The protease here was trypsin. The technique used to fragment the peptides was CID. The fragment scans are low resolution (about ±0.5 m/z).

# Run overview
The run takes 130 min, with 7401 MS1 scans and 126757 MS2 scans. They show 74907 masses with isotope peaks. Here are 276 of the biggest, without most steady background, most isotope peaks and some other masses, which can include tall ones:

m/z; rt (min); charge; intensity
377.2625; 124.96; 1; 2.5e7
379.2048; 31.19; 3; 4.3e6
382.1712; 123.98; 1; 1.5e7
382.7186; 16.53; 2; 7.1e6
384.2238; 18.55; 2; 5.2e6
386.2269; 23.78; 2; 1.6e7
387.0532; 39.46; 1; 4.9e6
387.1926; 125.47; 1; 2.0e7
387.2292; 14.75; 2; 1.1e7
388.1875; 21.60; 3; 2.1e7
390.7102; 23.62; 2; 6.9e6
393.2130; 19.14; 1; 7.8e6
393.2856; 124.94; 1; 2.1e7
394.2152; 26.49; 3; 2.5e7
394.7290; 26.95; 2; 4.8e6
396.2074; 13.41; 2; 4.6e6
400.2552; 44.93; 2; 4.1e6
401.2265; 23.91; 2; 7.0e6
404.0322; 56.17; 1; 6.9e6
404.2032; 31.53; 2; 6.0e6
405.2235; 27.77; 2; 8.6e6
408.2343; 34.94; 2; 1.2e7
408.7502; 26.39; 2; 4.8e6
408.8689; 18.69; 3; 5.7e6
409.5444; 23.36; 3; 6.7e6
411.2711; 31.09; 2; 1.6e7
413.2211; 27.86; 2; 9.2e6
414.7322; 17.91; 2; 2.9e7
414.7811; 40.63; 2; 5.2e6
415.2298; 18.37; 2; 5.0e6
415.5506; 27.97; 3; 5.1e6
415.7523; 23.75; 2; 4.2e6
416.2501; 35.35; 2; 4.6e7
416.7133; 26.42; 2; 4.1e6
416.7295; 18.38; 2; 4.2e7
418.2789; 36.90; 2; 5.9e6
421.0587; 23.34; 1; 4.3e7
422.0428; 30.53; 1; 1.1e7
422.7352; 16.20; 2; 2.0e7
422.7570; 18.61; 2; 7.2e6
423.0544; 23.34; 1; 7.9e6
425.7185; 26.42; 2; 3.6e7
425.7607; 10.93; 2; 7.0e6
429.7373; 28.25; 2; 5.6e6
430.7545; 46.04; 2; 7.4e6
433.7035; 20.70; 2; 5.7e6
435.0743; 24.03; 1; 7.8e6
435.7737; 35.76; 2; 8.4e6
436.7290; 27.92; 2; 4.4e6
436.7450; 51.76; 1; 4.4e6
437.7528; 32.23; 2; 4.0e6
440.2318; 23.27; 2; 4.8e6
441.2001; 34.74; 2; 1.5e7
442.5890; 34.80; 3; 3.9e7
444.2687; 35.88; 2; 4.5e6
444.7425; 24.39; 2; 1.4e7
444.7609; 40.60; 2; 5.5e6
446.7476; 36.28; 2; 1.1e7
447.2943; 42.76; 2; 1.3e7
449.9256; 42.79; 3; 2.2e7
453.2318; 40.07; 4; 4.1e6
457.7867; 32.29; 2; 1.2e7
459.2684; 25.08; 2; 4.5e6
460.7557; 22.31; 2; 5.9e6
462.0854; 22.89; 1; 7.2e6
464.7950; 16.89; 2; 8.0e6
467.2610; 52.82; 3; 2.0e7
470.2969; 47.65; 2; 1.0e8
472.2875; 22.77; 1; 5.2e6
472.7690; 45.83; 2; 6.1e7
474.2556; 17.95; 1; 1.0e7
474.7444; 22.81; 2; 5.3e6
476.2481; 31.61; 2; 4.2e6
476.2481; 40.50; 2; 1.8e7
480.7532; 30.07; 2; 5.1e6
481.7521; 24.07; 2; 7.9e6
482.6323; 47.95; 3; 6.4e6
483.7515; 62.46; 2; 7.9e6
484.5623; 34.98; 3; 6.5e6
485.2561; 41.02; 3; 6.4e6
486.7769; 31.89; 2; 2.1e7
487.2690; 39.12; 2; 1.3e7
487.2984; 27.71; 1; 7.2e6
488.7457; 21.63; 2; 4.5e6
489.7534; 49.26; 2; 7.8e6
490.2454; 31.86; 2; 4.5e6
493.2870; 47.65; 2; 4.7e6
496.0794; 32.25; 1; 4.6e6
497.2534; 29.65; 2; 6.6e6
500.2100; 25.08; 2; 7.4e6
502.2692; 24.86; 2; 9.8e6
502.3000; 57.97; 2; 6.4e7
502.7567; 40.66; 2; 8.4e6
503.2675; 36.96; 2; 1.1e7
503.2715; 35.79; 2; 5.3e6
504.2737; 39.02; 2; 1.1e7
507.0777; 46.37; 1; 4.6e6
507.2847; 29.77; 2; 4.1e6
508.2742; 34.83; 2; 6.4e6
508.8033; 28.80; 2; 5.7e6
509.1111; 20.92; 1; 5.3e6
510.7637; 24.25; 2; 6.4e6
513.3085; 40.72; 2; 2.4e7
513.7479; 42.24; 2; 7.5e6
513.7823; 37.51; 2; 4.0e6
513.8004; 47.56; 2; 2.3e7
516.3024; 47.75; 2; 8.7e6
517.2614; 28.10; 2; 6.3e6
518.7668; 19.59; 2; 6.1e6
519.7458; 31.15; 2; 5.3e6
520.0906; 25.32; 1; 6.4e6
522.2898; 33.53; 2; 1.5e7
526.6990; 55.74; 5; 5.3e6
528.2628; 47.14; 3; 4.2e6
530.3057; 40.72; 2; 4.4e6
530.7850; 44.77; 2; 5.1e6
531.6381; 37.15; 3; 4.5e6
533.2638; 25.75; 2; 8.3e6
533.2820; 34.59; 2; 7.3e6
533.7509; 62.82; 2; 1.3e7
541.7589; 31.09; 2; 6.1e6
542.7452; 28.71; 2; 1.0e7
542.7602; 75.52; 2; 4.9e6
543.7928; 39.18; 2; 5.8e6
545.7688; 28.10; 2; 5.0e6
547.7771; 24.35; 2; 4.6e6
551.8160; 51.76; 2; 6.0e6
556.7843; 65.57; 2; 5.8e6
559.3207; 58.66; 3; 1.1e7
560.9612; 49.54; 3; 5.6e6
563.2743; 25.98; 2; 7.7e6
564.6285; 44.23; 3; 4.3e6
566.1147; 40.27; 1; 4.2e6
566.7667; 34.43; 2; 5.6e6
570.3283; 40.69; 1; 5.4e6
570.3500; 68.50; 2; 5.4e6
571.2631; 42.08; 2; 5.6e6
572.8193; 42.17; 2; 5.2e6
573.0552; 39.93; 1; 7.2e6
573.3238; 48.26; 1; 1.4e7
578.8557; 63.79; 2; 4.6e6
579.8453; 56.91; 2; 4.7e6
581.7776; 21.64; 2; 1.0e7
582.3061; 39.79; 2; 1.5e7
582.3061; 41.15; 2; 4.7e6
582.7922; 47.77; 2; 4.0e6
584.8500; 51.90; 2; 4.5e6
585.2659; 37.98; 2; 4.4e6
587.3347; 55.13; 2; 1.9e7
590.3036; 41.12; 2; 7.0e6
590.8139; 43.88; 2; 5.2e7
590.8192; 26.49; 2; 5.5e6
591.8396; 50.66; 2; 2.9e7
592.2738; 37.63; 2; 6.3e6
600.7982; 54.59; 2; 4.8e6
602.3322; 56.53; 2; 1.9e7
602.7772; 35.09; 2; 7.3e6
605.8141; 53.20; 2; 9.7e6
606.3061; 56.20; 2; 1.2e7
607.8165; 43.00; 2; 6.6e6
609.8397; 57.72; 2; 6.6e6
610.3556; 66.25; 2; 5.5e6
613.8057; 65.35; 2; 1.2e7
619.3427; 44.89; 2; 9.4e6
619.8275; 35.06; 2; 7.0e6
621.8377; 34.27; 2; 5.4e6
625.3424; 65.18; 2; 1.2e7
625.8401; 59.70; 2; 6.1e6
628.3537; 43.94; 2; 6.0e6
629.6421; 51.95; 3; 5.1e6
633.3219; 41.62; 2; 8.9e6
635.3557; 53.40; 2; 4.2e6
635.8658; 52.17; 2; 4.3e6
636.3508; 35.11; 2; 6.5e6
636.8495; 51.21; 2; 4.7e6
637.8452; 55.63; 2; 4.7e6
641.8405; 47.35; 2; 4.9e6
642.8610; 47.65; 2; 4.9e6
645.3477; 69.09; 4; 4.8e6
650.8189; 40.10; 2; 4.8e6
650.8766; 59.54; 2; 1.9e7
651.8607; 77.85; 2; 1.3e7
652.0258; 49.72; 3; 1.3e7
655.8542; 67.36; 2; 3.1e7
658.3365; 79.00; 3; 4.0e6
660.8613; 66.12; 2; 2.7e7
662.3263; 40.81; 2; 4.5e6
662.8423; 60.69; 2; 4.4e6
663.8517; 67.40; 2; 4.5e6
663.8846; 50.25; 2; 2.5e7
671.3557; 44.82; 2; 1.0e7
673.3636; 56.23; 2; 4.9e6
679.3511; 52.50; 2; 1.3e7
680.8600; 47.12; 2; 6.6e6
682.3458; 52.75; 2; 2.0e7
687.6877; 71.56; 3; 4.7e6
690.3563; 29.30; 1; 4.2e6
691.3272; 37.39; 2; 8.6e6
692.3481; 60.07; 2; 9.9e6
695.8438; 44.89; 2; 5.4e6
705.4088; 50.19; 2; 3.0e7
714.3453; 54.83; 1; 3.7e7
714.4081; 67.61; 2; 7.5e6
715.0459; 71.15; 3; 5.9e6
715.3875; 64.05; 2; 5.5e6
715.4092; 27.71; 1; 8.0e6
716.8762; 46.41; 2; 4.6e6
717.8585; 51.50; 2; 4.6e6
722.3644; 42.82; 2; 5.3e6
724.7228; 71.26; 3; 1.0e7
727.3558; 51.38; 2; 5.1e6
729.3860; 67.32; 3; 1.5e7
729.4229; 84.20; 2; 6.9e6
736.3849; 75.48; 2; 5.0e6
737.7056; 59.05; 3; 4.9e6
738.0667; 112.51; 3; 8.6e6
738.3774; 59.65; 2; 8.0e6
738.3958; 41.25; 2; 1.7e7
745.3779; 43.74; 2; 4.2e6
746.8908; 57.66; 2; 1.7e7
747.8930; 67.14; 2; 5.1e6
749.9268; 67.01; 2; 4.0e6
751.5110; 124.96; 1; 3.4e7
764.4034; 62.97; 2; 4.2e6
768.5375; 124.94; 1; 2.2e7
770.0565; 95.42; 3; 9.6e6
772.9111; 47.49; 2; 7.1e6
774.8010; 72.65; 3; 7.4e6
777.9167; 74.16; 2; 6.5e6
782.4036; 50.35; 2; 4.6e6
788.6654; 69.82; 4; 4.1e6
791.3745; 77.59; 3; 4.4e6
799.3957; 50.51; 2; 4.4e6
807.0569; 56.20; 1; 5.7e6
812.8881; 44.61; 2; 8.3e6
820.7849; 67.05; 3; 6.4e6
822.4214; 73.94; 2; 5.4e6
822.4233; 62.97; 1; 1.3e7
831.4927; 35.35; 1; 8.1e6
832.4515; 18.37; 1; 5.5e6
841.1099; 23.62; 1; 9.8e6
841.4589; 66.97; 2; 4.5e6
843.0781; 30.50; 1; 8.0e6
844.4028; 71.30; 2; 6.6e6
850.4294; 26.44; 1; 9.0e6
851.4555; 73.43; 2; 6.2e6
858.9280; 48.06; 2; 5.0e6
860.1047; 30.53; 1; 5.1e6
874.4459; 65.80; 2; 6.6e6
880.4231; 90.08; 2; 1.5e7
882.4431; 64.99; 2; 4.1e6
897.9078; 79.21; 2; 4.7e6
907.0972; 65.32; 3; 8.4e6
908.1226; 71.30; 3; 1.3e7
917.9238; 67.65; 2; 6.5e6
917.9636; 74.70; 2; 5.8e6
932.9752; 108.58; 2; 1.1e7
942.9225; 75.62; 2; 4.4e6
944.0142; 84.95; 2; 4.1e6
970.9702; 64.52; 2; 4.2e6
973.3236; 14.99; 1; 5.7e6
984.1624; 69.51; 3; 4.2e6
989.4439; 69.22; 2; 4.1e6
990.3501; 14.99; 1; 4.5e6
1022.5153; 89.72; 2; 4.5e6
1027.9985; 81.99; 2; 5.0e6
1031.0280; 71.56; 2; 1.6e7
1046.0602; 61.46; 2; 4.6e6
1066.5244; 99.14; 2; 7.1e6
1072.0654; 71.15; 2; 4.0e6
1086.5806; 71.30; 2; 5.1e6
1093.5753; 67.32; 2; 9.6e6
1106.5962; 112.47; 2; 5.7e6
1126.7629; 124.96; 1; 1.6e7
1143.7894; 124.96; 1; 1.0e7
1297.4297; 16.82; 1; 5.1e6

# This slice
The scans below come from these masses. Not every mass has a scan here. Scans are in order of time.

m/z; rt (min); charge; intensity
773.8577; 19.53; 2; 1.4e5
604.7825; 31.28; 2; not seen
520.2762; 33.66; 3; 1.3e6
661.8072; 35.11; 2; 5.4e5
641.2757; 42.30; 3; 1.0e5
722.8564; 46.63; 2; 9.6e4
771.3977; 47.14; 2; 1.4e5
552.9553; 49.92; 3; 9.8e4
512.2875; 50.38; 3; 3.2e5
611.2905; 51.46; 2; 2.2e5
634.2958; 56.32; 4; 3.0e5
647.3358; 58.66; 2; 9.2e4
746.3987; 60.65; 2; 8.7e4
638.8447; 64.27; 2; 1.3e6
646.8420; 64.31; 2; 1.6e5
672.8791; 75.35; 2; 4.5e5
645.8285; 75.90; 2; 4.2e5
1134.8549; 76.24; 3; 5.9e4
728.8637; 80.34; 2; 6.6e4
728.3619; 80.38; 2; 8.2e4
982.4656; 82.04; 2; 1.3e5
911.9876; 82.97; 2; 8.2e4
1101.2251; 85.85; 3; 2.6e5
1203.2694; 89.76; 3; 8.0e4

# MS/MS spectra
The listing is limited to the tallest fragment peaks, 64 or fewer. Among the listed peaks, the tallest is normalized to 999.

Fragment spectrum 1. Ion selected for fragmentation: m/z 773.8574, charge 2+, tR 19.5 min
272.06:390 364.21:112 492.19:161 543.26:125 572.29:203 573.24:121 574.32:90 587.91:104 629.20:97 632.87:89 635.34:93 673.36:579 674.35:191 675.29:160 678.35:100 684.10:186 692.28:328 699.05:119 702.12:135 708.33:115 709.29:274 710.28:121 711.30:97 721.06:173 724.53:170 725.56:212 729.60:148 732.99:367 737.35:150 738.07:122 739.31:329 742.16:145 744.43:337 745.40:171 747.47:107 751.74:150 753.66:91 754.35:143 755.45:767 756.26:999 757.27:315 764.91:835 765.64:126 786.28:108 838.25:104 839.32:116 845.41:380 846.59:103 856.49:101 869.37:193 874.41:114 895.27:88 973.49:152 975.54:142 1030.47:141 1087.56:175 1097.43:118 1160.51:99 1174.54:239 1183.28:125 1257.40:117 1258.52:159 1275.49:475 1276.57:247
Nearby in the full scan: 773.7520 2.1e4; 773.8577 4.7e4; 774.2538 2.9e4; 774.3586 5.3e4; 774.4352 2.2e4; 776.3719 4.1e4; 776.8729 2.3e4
Ranked matches:
  EATASGGGATATANDPR, probability 0.99
Peaks accounted for: 272.06: y2, 572.29: y5, 587.91: y13(2+), 673.36: y6, 674.35: y6 isotope, 744.43: y7, 745.40: y7 isotope, 764.91: precursor-H2O(2+), 845.41: y8, 846.59: y8 isotope, 874.41: b11, 973.49: y10, 975.54: b12, 1030.47: y11, 1087.56: y12, 1160.51: b14, 1174.54: y13, 1258.52: b15-NH3, 1275.49: b15, 1276.57: b15 isotope

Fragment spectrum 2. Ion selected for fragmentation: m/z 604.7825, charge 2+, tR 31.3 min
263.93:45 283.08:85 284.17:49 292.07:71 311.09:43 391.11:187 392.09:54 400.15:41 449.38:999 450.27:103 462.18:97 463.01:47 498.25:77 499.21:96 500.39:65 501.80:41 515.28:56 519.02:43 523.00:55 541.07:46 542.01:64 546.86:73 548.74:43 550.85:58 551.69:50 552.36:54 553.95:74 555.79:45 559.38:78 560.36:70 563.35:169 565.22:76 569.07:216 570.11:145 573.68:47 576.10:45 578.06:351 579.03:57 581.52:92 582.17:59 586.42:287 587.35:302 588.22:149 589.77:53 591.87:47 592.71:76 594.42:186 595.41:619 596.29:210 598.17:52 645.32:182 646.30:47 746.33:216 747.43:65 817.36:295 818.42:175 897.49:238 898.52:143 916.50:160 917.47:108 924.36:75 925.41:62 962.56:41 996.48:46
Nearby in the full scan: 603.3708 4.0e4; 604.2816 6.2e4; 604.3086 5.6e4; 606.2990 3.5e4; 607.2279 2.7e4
Ranked matches:
  C(+57.02)MVATGDVAGAR picked at isotope +1, probability 0.99
Peaks accounted for: 292.07: b2, 391.11: b3, 392.09: b3 isotope, 462.18: b4, 563.35: b5, 595.41: precursor-H2O(2+), 645.32: y7, 646.30: y7 isotope, 746.33: y8, 747.43: y8 isotope, 817.36: y9, 818.42: y9 isotope, 916.50: y10, 917.47: y10 isotope

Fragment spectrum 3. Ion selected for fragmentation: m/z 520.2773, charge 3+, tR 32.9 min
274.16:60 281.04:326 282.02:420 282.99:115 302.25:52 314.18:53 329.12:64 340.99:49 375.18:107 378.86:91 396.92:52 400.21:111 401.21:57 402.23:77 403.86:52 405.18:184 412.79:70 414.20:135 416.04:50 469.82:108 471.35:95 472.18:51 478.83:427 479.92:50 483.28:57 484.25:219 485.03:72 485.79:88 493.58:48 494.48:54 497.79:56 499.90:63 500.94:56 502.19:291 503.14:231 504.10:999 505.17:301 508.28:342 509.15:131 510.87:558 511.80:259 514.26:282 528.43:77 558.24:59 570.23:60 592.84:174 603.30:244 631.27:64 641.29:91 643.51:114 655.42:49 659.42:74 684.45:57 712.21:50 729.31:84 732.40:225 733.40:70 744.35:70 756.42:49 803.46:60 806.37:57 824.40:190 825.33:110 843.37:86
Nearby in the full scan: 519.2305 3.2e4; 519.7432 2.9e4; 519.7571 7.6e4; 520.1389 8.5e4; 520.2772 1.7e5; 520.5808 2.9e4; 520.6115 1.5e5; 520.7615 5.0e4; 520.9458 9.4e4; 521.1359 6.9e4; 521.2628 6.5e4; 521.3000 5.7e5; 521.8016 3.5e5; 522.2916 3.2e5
Ranked matches:
  QRQELTAEVETVR, probability 0.99
Peaks accounted for: 274.16: y2, 375.18: y3, 378.86: b6(2+), 402.23: y7(2+), 405.18: b7-H2O(2+), 414.20: b7(2+), 469.82: b8-H2O(2+), 478.83: b8(2+), 504.10: y4, 505.17: y4 isotope, 528.43: b9(2+), 592.84: b10(2+), 603.30: y5, 643.51: b11(2+), 655.42: b5, 732.40: y6, 733.40: y6 isotope, 756.42: b6, 803.46: y7

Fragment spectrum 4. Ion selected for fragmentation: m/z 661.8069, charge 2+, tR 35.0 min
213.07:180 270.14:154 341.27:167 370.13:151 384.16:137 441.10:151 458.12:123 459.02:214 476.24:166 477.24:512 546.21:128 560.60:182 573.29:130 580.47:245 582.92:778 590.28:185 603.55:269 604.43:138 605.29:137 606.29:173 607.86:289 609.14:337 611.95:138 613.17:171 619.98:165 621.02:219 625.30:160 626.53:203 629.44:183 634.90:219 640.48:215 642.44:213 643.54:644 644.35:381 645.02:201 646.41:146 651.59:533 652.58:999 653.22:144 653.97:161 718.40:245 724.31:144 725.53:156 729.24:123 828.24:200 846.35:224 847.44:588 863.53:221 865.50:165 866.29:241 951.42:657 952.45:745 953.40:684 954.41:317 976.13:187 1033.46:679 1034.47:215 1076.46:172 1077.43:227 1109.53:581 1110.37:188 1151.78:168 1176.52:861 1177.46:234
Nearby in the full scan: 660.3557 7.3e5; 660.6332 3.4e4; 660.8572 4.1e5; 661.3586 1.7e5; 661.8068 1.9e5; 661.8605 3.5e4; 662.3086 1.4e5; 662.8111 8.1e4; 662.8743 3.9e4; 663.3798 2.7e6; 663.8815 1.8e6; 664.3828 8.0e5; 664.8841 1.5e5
Ranked matches:
  SAMGEEQIC(+57.02)AVK, probability 0.99
Peaks accounted for: 458.12: b5-H2O, 476.24: b5, 477.24: y4, 573.29: y5-NH3, 582.92: y10(2+), 590.28: y5, 652.58: precursor-H2O(2+), 718.40: y6, 846.35: b8, 847.44: y7, 1033.46: y9, 1034.47: y9 isotope, 1077.43: b10, 1176.52: b11, 1177.46: b11 isotope

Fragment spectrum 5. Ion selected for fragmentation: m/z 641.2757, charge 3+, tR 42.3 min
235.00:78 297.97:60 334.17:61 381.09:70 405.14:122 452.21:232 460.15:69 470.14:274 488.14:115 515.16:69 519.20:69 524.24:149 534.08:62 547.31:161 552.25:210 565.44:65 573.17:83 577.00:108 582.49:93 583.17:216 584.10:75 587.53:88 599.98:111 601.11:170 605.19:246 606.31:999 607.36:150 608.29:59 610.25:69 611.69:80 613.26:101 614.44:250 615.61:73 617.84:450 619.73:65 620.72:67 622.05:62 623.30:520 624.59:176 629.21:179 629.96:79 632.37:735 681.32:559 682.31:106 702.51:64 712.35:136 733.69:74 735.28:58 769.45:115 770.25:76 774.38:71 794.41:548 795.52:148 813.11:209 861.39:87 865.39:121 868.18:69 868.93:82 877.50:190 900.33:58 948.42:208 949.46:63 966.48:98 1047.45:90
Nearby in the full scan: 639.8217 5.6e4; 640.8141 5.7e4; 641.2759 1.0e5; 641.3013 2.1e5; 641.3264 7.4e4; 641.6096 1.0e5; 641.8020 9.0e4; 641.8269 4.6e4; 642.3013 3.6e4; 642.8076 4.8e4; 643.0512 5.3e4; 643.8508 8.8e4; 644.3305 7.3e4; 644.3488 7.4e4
Ranked matches:
  APESAWQHDMYSDASAR, probability 0.99
Peaks accounted for: 297.97: b3, 519.20: y5, 577.00: y10(2+), 606.31: y6, 607.36: y6 isotope, 617.84: y16(3+), 702.51: b12(2+), 733.69: y12(2+), 769.45: y7 or y13(2+), 813.11: y14(2+), 865.39: b16-H2O(2+), 877.50: y15(2+), 900.33: y8

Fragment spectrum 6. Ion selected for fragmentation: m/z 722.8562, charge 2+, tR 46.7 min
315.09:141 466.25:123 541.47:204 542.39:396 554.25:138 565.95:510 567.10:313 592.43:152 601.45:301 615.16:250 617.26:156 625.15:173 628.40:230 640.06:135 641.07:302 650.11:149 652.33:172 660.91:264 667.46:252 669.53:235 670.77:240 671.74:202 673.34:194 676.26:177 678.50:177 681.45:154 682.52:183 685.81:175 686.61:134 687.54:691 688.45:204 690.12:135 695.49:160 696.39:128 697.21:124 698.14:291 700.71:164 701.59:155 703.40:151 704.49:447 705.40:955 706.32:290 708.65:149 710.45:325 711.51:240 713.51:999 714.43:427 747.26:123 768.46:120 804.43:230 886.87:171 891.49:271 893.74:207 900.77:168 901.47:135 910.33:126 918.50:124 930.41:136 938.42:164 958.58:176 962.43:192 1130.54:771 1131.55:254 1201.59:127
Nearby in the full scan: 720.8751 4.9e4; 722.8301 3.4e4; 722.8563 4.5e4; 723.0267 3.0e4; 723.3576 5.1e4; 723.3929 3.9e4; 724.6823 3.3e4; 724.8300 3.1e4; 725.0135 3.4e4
Ranked matches:
  DQAPAASGPN(+0.98)QIFK, probability 0.90
  DQAPAASGPNQ(+0.98)IFK, probability 0.05
Localization is not certain.
Peaks accounted for, assuming the first: 315.09: b3, 466.25: b5-NH3, 554.25: b6, 565.95: y11(2+), 601.45: y12(2+), 641.07: b7, 698.14: b8, 713.51: precursor-H2O(2+), 747.26: y6, 804.43: y7, 891.49: y8, 910.33: b10, 962.43: y9, 1130.54: y11, 1131.55: y11 isotope, 1201.59: y12

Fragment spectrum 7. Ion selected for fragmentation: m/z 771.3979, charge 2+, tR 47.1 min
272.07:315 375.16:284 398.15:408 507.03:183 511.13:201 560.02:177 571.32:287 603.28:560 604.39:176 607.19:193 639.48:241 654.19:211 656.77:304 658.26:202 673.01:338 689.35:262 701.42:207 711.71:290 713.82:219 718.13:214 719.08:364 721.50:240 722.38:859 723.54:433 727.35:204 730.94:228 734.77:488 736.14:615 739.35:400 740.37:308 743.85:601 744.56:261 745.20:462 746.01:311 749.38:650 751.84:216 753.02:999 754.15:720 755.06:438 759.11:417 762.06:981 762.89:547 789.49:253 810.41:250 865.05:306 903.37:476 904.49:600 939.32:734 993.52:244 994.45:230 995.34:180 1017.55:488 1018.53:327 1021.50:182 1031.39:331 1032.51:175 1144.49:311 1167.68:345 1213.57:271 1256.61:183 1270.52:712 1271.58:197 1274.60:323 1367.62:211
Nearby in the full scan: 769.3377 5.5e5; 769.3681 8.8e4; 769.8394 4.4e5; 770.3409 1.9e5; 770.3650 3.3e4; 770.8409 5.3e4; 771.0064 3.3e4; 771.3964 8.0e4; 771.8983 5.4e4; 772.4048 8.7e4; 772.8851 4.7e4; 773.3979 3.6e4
Relative to scan 3, this peptide measures about 17.03 Da lighter. The peaks in common include that scan's y3 and y5. Shifted by that mass: scan 3's b6 to 739.35.
Ranked matches:
  (-17.03)-QRQELTAEVETVR, probability 0.99
Peaks accounted for: 375.16: y3, 603.28: y5, 604.39: y5 isotope, 739.35: b6, 762.06: precursor-H2O(2+), 810.41: b7, 904.49: y8, 939.32: b8, 1017.55: y9, 1018.53: y9 isotope, 1021.50: b9-NH3, 1167.68: b10, 1256.61: y11-H2O, 1274.60: y11, 1367.62: b12

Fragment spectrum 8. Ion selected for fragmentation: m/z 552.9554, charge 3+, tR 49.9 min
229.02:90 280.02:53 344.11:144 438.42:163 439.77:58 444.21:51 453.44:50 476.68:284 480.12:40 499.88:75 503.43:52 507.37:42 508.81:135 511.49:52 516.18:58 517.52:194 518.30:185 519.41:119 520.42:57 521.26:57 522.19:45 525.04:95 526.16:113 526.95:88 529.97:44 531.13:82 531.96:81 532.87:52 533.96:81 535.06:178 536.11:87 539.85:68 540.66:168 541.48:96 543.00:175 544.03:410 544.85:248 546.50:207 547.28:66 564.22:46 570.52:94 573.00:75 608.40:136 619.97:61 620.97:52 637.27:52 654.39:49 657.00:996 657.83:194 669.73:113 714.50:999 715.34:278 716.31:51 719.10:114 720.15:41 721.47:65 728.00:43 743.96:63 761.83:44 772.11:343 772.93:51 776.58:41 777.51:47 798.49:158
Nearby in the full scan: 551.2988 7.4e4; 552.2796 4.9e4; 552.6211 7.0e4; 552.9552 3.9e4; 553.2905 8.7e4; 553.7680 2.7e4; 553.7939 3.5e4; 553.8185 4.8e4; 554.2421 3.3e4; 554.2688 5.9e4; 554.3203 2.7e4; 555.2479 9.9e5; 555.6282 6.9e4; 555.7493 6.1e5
Ranked matches:
  LDDPAQELAFGRPAR picked at isotope +1, probability 0.99
Peaks accounted for: 229.02: b2, 344.11: b3, 438.42: y12(3+), 508.81: y9(2+), 570.52: b11-H2O(2+), 573.00: y10(2+), 608.40: y11(2+), 657.00: y12(2+), 714.50: y13(2+), 772.11: y14(2+)

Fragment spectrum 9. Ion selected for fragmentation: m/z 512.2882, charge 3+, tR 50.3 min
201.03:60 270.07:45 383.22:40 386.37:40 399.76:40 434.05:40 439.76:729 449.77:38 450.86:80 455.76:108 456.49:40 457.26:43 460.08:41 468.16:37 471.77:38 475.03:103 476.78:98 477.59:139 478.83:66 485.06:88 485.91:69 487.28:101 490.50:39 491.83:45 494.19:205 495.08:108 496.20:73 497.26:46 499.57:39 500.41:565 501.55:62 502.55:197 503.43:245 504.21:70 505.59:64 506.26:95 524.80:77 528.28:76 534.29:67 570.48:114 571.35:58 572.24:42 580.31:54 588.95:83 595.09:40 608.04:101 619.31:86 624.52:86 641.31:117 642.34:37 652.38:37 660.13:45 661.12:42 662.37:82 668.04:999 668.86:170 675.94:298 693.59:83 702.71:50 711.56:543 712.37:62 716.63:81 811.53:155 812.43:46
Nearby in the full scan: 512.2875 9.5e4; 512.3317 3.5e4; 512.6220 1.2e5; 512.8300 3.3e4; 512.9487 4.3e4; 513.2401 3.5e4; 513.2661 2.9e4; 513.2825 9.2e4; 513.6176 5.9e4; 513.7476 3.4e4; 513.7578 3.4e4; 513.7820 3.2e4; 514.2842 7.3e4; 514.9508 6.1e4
Ranked matches:
  ISSAQVLQHPWLR, probability 0.95
Peaks accounted for: 201.03: b2, 439.76: y11-H2O(3+), 487.28: b5, 506.26: precursor-H2O(3+), 524.80: y8(2+), 588.95: y9(2+), 624.52: y10(2+) or b11(2+), 668.04: y11(2+), 711.56: y12(2+)

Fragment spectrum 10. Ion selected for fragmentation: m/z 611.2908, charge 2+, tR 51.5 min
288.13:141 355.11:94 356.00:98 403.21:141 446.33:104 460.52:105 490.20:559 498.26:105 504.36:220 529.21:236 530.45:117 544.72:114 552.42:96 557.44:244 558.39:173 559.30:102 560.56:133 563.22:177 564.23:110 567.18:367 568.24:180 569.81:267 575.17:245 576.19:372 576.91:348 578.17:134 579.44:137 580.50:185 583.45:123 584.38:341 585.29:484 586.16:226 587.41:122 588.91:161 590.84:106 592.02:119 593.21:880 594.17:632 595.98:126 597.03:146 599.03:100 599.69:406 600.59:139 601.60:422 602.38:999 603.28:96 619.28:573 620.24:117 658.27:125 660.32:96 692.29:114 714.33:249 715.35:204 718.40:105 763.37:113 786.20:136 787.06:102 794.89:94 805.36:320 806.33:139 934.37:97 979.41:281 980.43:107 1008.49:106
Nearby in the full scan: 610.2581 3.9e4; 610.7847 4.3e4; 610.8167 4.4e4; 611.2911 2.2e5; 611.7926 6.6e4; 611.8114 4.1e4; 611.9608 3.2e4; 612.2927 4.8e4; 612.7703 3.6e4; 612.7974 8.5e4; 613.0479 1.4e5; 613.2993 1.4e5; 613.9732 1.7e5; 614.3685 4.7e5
Ranked matches:
  ELSSWESDLR, probability 0.99
Peaks accounted for: 288.13: y2, 403.21: y3, 490.20: y4, 585.29: b5-H2O, 586.16: b5-H2O isotope, 602.38: precursor-H2O(2+), 619.28: y5, 620.24: y5 isotope, 714.33: b6-H2O, 805.36: y6, 806.33: y6 isotope, 934.37: b8, 979.41: y8, 980.43: y8 isotope

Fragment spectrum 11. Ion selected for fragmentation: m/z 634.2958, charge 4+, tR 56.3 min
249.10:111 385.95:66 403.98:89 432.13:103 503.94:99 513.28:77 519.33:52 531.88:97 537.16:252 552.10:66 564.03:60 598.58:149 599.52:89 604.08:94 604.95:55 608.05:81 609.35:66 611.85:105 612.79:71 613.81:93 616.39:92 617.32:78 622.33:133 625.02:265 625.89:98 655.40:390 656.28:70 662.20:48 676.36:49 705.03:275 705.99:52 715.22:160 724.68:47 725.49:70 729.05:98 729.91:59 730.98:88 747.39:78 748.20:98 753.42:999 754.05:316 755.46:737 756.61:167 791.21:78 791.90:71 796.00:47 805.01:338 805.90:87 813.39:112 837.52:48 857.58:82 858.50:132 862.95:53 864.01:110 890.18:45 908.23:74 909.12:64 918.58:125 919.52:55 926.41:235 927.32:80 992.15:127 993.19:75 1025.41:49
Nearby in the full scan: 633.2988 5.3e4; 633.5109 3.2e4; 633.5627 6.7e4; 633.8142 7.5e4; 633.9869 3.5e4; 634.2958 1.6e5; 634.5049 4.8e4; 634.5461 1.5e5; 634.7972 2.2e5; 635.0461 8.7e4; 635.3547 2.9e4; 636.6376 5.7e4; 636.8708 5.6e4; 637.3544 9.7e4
Ranked matches:
  YLDC(+57.02)FGGIVTVSC(+57.02)GHC(+57.02)HPDIVK, probability 0.99
Peaks accounted for: 249.10: a2, 531.88: y9(2+), 537.16: y14(3+), 552.10: b4, 611.85: y10(2+), 655.40: y11(2+), 705.03: y12(2+), 715.22: y19(3+), 753.42: y20(3+), 755.46: y13(2+), 805.01: y14(2+), 813.39: b7, 890.18: y16(2+), 918.58: y17(2+), 926.41: b8, 927.32: b8 isotope, 992.15: y18(2+), 1025.41: b9

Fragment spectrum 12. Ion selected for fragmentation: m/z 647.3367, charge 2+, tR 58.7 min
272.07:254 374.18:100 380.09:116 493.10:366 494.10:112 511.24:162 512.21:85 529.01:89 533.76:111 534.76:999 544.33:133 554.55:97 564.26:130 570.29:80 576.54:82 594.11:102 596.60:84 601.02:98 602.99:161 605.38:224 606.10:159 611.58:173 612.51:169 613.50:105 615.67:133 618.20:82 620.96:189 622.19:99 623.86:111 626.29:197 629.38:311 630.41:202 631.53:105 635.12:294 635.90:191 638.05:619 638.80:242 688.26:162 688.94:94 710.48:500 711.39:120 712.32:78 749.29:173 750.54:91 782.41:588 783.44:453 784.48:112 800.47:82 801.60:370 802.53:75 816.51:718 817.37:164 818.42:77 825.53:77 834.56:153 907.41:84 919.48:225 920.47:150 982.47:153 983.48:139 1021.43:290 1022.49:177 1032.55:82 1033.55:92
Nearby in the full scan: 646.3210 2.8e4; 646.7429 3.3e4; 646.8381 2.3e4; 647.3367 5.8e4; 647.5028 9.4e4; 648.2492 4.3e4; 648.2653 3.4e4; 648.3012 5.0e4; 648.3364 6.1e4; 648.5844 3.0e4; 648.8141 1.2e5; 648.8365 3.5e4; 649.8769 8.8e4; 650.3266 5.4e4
Ranked matches:
  M(+15.99)LLGLN(+0.98)AAGFGGR, probability 0.50
  M(+15.99)LLGLNAAGFGGR picked at isotope +1, probability 0.45
Deamidation and a 13C precursor both add about 1 Da.
Peaks accounted for, assuming the first: 374.18: b3, 493.10: y5, 494.10: y5 isotope, 544.33: b5, 564.26: y6, 618.20: y7-NH3, 635.12: y7, 638.05: precursor-H2O(2+), 1033.55: y11

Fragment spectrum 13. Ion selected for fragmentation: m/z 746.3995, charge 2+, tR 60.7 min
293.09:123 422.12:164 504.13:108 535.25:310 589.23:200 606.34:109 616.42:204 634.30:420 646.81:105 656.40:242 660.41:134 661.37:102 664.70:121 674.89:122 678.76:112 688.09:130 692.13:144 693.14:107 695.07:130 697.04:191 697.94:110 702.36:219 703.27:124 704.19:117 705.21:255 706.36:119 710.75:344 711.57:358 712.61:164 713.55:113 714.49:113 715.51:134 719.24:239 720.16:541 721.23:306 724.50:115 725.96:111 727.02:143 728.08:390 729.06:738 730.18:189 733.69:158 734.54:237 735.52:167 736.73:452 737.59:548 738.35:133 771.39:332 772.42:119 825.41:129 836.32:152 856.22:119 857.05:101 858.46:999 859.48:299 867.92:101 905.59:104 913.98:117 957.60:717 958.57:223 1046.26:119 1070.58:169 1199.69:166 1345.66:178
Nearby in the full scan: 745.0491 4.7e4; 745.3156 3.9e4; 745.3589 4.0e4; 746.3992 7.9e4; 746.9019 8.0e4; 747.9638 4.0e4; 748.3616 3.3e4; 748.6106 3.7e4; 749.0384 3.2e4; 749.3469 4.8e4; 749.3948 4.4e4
Ranked matches:
  YEEIVSDPLTVVK, probability 0.99
Peaks accounted for: 293.09: b2, 422.12: b3, 535.25: b4, 606.34: a5, 634.30: b5, 656.40: y6, 737.59: precursor-H2O(2+), 771.39: y7, 772.42: y7 isotope, 836.32: b7, 858.46: y8, 859.48: y8 isotope, 957.60: y9, 958.57: y9 isotope, 1070.58: y10, 1199.69: y11, 1345.66: b12

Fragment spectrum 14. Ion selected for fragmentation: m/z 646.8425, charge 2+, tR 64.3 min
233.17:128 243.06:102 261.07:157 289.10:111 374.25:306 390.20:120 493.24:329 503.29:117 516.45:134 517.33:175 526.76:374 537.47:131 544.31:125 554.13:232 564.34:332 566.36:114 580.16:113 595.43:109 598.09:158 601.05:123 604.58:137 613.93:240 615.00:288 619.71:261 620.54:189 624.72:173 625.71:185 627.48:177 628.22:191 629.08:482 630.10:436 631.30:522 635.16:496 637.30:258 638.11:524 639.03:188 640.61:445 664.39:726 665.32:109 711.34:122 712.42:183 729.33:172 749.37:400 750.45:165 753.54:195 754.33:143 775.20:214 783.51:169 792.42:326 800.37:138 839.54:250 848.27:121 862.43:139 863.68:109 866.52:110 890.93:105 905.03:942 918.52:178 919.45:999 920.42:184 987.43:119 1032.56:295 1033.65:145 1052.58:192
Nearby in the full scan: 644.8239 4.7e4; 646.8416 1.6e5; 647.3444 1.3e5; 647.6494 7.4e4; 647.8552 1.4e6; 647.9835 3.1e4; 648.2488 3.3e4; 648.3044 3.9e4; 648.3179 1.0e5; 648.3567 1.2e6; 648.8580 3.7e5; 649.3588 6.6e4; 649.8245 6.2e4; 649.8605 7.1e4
Ranked matches:
  M(+15.99)LLGLNAAGFGGR, probability 0.99
Peaks accounted for: 233.17: a2, 243.06: b2-H2O, 261.07: b2, 289.10: y3, 374.25: b3, 493.24: y5, 544.31: b5, 564.34: y6, 635.16: y7, 638.11: precursor-H2O(2+), 711.34: b7-H2O, 712.42: b7-NH3, 729.33: b7, 749.37: y8, 750.45: y8 isotope, 800.37: b8, 862.43: y9, 919.45: y10, 920.42: y10 isotope, 1032.56: y11, 1033.65: y11 isotope

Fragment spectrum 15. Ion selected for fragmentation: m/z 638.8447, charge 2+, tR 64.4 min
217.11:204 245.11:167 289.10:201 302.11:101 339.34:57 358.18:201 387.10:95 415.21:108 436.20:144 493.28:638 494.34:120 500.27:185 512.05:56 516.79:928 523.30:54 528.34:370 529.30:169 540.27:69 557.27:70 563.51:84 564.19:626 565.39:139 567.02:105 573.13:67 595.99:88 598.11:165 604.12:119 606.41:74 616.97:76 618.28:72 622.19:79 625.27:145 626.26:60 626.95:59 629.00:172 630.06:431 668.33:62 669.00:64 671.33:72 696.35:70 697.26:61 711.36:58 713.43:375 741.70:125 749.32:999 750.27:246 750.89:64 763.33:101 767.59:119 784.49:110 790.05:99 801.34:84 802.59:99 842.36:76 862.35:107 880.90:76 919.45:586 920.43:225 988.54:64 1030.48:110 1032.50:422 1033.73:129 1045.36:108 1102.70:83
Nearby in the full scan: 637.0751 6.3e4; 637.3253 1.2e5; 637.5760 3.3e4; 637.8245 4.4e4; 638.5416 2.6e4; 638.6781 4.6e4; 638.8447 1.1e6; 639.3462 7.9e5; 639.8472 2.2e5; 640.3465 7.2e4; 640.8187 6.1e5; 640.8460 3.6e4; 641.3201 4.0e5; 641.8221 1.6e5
Relative to scan 14, the neutral mass is about 16.00 Da lighter. The peaks in common include that scan's y3, y5, y6, y8, y9, y10 and y11. Moved by the same mass: that scan's b2 to 245.11, b3 to 358.18, b5 to 528.34, b7 to 713.43, b8 to 784.49.
Ranked matches:
  MLLGLNAAGFGGR, probability 0.99
Peaks accounted for: 217.11: a2, 245.11: b2, 289.10: y3, 358.18: b3, 415.21: b4, 436.20: y4, 493.28: y5, 494.34: y5 isotope, 500.27: a5, 516.79: y11(2+), 528.34: b5, 529.30: b5 isotope, 564.19: y6, 565.39: y6 isotope, 618.28: y7-NH3, 625.27: b6-NH3, 626.26: b6-NH3 isotope, 630.06: precursor-H2O(2+), 696.35: b7-NH3, 713.43: b7, 749.32: y8, 750.27: y8 isotope, 784.49: b8, 862.35: y9, 919.45: y10, 920.43: y10 isotope, 988.54: b10, 1032.50: y11

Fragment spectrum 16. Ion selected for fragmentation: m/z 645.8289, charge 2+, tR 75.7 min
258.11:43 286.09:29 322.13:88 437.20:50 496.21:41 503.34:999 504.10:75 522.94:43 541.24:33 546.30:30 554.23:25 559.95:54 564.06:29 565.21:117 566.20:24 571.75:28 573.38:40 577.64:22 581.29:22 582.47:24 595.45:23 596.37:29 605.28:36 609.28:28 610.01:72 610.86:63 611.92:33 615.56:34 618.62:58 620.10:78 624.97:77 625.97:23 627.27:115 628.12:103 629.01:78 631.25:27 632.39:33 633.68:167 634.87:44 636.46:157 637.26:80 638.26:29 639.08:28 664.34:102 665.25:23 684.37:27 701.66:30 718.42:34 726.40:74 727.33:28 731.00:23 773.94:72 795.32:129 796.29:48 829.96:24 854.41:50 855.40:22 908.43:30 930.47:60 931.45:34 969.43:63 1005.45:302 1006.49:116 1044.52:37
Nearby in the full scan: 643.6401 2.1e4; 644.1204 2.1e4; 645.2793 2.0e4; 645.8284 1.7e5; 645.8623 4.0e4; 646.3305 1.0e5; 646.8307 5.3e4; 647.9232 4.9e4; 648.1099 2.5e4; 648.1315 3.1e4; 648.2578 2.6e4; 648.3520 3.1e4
Ranked matches:
  N(+0.98)GLPLMVQDFR, probability 0.98
Peaks accounted for: 258.11: a3, 286.09: b3, 322.13: y2, 437.20: y3, 496.21: b5, 503.34: y8(2+), 565.21: y4, 566.20: y4 isotope, 609.28: b6-H2O, 627.27: b6, 664.34: y5, 665.25: y5 isotope, 726.40: b7, 727.33: b7 isotope, 795.32: y6, 796.29: y6 isotope, 854.41: b8, 855.40: b8 isotope, 908.43: y7, 969.43: b9, 1005.45: y8, 1006.49: y8 isotope

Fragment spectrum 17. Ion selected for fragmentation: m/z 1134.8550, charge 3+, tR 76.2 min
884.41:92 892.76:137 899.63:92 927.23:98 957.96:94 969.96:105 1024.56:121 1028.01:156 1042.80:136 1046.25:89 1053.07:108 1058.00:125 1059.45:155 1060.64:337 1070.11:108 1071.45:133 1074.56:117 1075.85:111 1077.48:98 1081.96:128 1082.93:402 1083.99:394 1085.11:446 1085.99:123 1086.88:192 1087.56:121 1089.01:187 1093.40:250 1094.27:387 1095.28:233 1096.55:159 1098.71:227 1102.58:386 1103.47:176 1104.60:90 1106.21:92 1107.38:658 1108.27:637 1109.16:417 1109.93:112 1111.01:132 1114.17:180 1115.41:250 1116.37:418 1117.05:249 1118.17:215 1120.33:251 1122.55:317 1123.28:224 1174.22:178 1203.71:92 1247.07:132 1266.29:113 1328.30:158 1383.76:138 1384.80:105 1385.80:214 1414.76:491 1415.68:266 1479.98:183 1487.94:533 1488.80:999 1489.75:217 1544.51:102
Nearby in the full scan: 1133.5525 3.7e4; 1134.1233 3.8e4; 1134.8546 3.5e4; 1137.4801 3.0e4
Ranked matches:
  AAGNIFGDYFQVATYGESHGGGVGC(+57.02)VISGC(+57.02)PPR picked at isotope +2, probability 0.55
Peaks accounted for: 1059.45: y21(2+), 1102.58: y10, 1103.47: y10 isotope, 1328.30: y25(2+), 1385.80: y26(2+), 1487.94: y28(2+), 1544.51: y29(2+)

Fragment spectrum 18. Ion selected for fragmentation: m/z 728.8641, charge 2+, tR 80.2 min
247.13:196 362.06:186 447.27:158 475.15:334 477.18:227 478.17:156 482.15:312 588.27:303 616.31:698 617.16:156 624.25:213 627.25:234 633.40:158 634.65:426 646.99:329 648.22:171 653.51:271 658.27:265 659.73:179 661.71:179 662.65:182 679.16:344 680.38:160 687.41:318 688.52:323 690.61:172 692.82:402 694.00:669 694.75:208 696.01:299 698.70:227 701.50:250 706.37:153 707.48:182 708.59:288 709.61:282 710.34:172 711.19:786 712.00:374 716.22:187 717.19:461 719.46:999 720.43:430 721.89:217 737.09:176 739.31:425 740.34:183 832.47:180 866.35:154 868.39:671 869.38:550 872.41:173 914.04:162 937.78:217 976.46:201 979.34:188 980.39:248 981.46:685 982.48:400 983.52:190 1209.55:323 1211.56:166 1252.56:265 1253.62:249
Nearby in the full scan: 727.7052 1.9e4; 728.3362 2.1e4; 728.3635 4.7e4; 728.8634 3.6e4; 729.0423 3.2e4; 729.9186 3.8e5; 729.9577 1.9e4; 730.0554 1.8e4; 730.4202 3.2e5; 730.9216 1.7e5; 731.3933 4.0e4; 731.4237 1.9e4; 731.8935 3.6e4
Ranked matches:
  VFDIIEDFC(+57.02)IGK picked at isotope +1, probability 0.99
Peaks accounted for: 247.13: b2, 362.06: b3, 447.27: a4, 475.15: b4, 477.18: y4, 588.27: b5, 624.25: y5, 719.46: precursor-H2O(2+), 739.31: y6, 740.34: y6 isotope, 832.47: b7, 868.39: y7, 979.34: b8, 981.46: y8, 982.48: y8 isotope, 1209.55: y10, 1252.56: b10, 1253.62: b10 isotope

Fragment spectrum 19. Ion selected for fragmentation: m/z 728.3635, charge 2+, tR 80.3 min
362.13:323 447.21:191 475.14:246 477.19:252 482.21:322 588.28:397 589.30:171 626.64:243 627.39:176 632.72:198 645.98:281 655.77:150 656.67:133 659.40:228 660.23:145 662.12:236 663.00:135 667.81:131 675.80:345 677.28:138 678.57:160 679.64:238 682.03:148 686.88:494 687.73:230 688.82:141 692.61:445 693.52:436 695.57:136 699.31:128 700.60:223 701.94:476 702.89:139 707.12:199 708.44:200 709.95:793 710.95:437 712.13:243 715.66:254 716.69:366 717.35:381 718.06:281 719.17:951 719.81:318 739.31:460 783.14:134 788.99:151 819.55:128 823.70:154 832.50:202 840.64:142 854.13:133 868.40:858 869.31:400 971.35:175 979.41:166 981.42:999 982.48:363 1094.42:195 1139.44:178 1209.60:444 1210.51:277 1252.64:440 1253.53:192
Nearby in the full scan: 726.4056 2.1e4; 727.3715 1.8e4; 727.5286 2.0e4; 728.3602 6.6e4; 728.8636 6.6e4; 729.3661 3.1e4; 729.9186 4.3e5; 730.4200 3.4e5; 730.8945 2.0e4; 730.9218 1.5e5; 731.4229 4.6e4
Ranked matches:
  VFDIIEDFC(+57.02)IGK, probability 0.99
Peaks accounted for: 362.13: b3, 447.21: a4, 475.14: b4, 477.19: y4, 588.28: b5, 589.30: b5 isotope, 699.31: b6-H2O, 717.35: b6, 719.17: precursor-H2O(2+), 739.31: y6, 832.50: b7, 868.40: y7, 869.31: y7 isotope, 979.41: b8, 981.42: y8, 982.48: y8 isotope, 1094.42: y9, 1139.44: b9, 1209.60: y10, 1210.51: y10 isotope, 1252.64: b10, 1253.53: b10 isotope

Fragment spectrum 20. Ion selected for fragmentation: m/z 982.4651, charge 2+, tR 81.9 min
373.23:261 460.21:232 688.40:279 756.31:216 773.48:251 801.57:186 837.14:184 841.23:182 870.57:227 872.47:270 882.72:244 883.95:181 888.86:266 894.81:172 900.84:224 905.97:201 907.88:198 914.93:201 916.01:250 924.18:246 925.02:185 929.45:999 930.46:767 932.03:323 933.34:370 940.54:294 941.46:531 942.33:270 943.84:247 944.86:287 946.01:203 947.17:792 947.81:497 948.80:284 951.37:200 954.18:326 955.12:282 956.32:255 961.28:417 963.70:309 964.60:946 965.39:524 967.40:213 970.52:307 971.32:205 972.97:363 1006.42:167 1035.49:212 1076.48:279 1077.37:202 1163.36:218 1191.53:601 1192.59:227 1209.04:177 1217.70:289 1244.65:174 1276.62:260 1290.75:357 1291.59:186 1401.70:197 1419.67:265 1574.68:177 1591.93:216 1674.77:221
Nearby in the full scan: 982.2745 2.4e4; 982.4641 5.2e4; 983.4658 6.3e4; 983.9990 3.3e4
Ranked matches:
  DDNSLEVDFGALDLSTPR, probability 0.99
Peaks accounted for: 373.23: y3, 460.21: y4, 688.40: y6, 756.31: b7-NH3, 773.48: b7, 801.57: y7 or y15-H2O(2+), 872.47: y8, 929.45: y9, 972.97: precursor-H2O(2+), 1035.49: b9, 1076.48: y10, 1077.37: y10 isotope, 1163.36: b11, 1191.53: y11, 1192.59: y11 isotope, 1276.62: b12, 1290.75: y12, 1291.59: y12 isotope, 1401.70: y13-H2O, 1419.67: y13, 1574.68: b15-NH3, 1674.77: b16-H2O

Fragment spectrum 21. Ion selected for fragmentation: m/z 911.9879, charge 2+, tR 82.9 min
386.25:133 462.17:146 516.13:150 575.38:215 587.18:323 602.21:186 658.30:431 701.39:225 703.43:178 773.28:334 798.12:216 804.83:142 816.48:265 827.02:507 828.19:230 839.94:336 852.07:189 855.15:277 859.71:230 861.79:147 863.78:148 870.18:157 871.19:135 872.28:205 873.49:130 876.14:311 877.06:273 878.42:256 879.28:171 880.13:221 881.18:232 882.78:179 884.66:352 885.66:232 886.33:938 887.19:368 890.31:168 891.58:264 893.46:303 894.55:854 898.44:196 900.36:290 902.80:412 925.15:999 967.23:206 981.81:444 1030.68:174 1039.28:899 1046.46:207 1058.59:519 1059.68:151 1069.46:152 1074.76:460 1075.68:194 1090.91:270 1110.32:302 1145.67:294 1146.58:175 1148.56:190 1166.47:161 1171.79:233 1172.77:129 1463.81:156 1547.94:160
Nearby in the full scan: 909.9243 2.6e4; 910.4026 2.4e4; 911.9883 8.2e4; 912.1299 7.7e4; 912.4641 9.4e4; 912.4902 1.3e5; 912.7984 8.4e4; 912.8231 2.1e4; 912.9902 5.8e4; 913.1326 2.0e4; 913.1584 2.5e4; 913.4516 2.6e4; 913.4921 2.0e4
Ranked matches:
  FQNDFLNQLQLTLTK, probability 0.90
Peaks accounted for: 462.17: y4, 575.38: y5, 703.43: y6, 816.48: y7, 902.80: precursor-H2O(2+), 1058.59: y9, 1059.68: y9 isotope, 1171.79: y10, 1172.77: y10 isotope, 1547.94: y13

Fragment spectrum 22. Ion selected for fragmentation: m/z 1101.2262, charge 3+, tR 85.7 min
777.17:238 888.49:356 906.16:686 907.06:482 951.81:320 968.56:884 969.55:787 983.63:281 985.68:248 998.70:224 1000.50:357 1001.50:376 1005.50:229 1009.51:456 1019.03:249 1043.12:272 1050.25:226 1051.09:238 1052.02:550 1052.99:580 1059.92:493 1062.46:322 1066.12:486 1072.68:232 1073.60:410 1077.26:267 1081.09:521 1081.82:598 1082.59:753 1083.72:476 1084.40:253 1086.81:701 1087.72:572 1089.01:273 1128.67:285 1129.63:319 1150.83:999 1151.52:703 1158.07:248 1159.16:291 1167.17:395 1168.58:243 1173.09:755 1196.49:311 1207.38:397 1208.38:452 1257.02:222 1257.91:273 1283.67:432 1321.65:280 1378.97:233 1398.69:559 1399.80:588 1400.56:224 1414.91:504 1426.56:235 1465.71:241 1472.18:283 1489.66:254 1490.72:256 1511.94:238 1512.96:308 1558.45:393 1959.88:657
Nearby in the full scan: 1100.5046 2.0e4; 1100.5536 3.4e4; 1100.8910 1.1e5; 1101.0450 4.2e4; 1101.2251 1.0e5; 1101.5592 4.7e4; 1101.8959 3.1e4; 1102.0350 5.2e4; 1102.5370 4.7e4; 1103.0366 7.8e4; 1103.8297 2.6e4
Ranked matches:
  GQDATGEEVIKPYTPTTLDSDIGYFELVIK picked at isotope +2, probability 0.75
  GQ(+0.98)DATGEEVIKPYTPTTLDSDIGYFELVIK picked at isotope +1, probability 0.15
Deamidation and a 13C precursor both add about 1 Da.
Peaks accounted for, assuming the first: 906.16: y16(2+), 951.81: b18(2+), 968.56: y8, 1000.50: b10, 1052.99: b20(2+), 1081.82: y9 or y29(3+), 1086.81: y19(2+), 1128.67: b11, 1150.83: y20(2+), 1196.49: y10, 1207.38: y21(2+), 1257.02: y22(2+), 1283.67: y11, 1321.65: y23(2+), 1398.69: y12, 1399.80: y12 isotope, 1489.66: b14, 1490.72: b14 isotope, 1511.94: y13 or b28-H2O(2+)

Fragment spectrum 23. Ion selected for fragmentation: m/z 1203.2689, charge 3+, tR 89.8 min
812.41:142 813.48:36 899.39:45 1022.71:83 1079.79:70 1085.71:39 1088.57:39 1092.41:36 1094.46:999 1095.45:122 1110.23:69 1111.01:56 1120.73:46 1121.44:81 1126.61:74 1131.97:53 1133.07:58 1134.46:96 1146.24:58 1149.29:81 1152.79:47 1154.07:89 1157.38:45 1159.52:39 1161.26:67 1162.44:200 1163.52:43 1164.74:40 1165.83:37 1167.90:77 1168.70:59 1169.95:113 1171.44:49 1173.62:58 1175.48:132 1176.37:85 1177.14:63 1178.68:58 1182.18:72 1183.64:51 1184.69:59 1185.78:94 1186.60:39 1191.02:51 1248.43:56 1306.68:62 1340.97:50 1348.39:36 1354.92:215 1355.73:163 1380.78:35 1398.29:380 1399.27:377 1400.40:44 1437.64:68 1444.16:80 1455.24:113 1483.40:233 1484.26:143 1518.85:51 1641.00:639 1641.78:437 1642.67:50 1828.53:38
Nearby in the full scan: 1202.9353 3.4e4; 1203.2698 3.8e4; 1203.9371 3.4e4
Ranked matches:
  AAALPFAGISPDLYPTEDDLPYEEEILREPFK picked at isotope +1, probability 0.60
Peaks accounted for: 812.41: b9, 813.48: b9 isotope, 899.39: b10, 1094.46: y28(3+), 1159.52: b22(2+), 1354.92: y22(2+), 1398.29: y23(2+), 1483.40: y25(2+), 1518.85: y26(2+), 1641.00: y28(2+)

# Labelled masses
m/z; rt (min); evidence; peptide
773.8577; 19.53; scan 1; EATASGGGATATANDPR
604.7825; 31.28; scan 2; C(+57.02)MVATGDVAGAR picked at isotope +1
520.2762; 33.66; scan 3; QRQELTAEVETVR
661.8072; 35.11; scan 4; SAMGEEQIC(+57.02)AVK
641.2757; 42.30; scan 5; APESAWQHDMYSDASAR
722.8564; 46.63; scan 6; DQAPAASGPN(+0.98)QIFK (site uncertain)
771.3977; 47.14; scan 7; (-17.03)-QRQELTAEVETVR
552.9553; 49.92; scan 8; LDDPAQELAFGRPAR picked at isotope +1
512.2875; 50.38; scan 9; ISSAQVLQHPWLR
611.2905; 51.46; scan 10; ELSSWESDLR
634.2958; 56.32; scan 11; YLDC(+57.02)FGGIVTVSC(+57.02)GHC(+57.02)HPDIVK
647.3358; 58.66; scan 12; M(+15.99)LLGLN(+0.98)AAGFGGR (uncertain)
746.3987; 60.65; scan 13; YEEIVSDPLTVVK
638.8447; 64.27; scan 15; MLLGLNAAGFGGR
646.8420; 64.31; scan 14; M(+15.99)LLGLNAAGFGGR
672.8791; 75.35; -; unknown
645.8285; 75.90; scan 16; N(+0.98)GLPLMVQDFR
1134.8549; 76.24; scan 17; AAGNIFGDYFQVATYGESHGGGVGC(+57.02)VISGC(+57.02)PPR picked at isotope +2 (uncertain)
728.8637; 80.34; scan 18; VFDIIEDFC(+57.02)IGK picked at isotope +1
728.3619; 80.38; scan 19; VFDIIEDFC(+57.02)IGK
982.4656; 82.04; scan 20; DDNSLEVDFGALDLSTPR
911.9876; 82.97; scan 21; FQNDFLNQLQLTLTK
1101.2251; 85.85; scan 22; GQDATGEEVIKPYTPTTLDSDIGYFELVIK picked at isotope +2 (uncertain)
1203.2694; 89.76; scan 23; AAALPFAGISPDLYPTEDDLPYEEEILREPFK picked at isotope +1 (uncertain)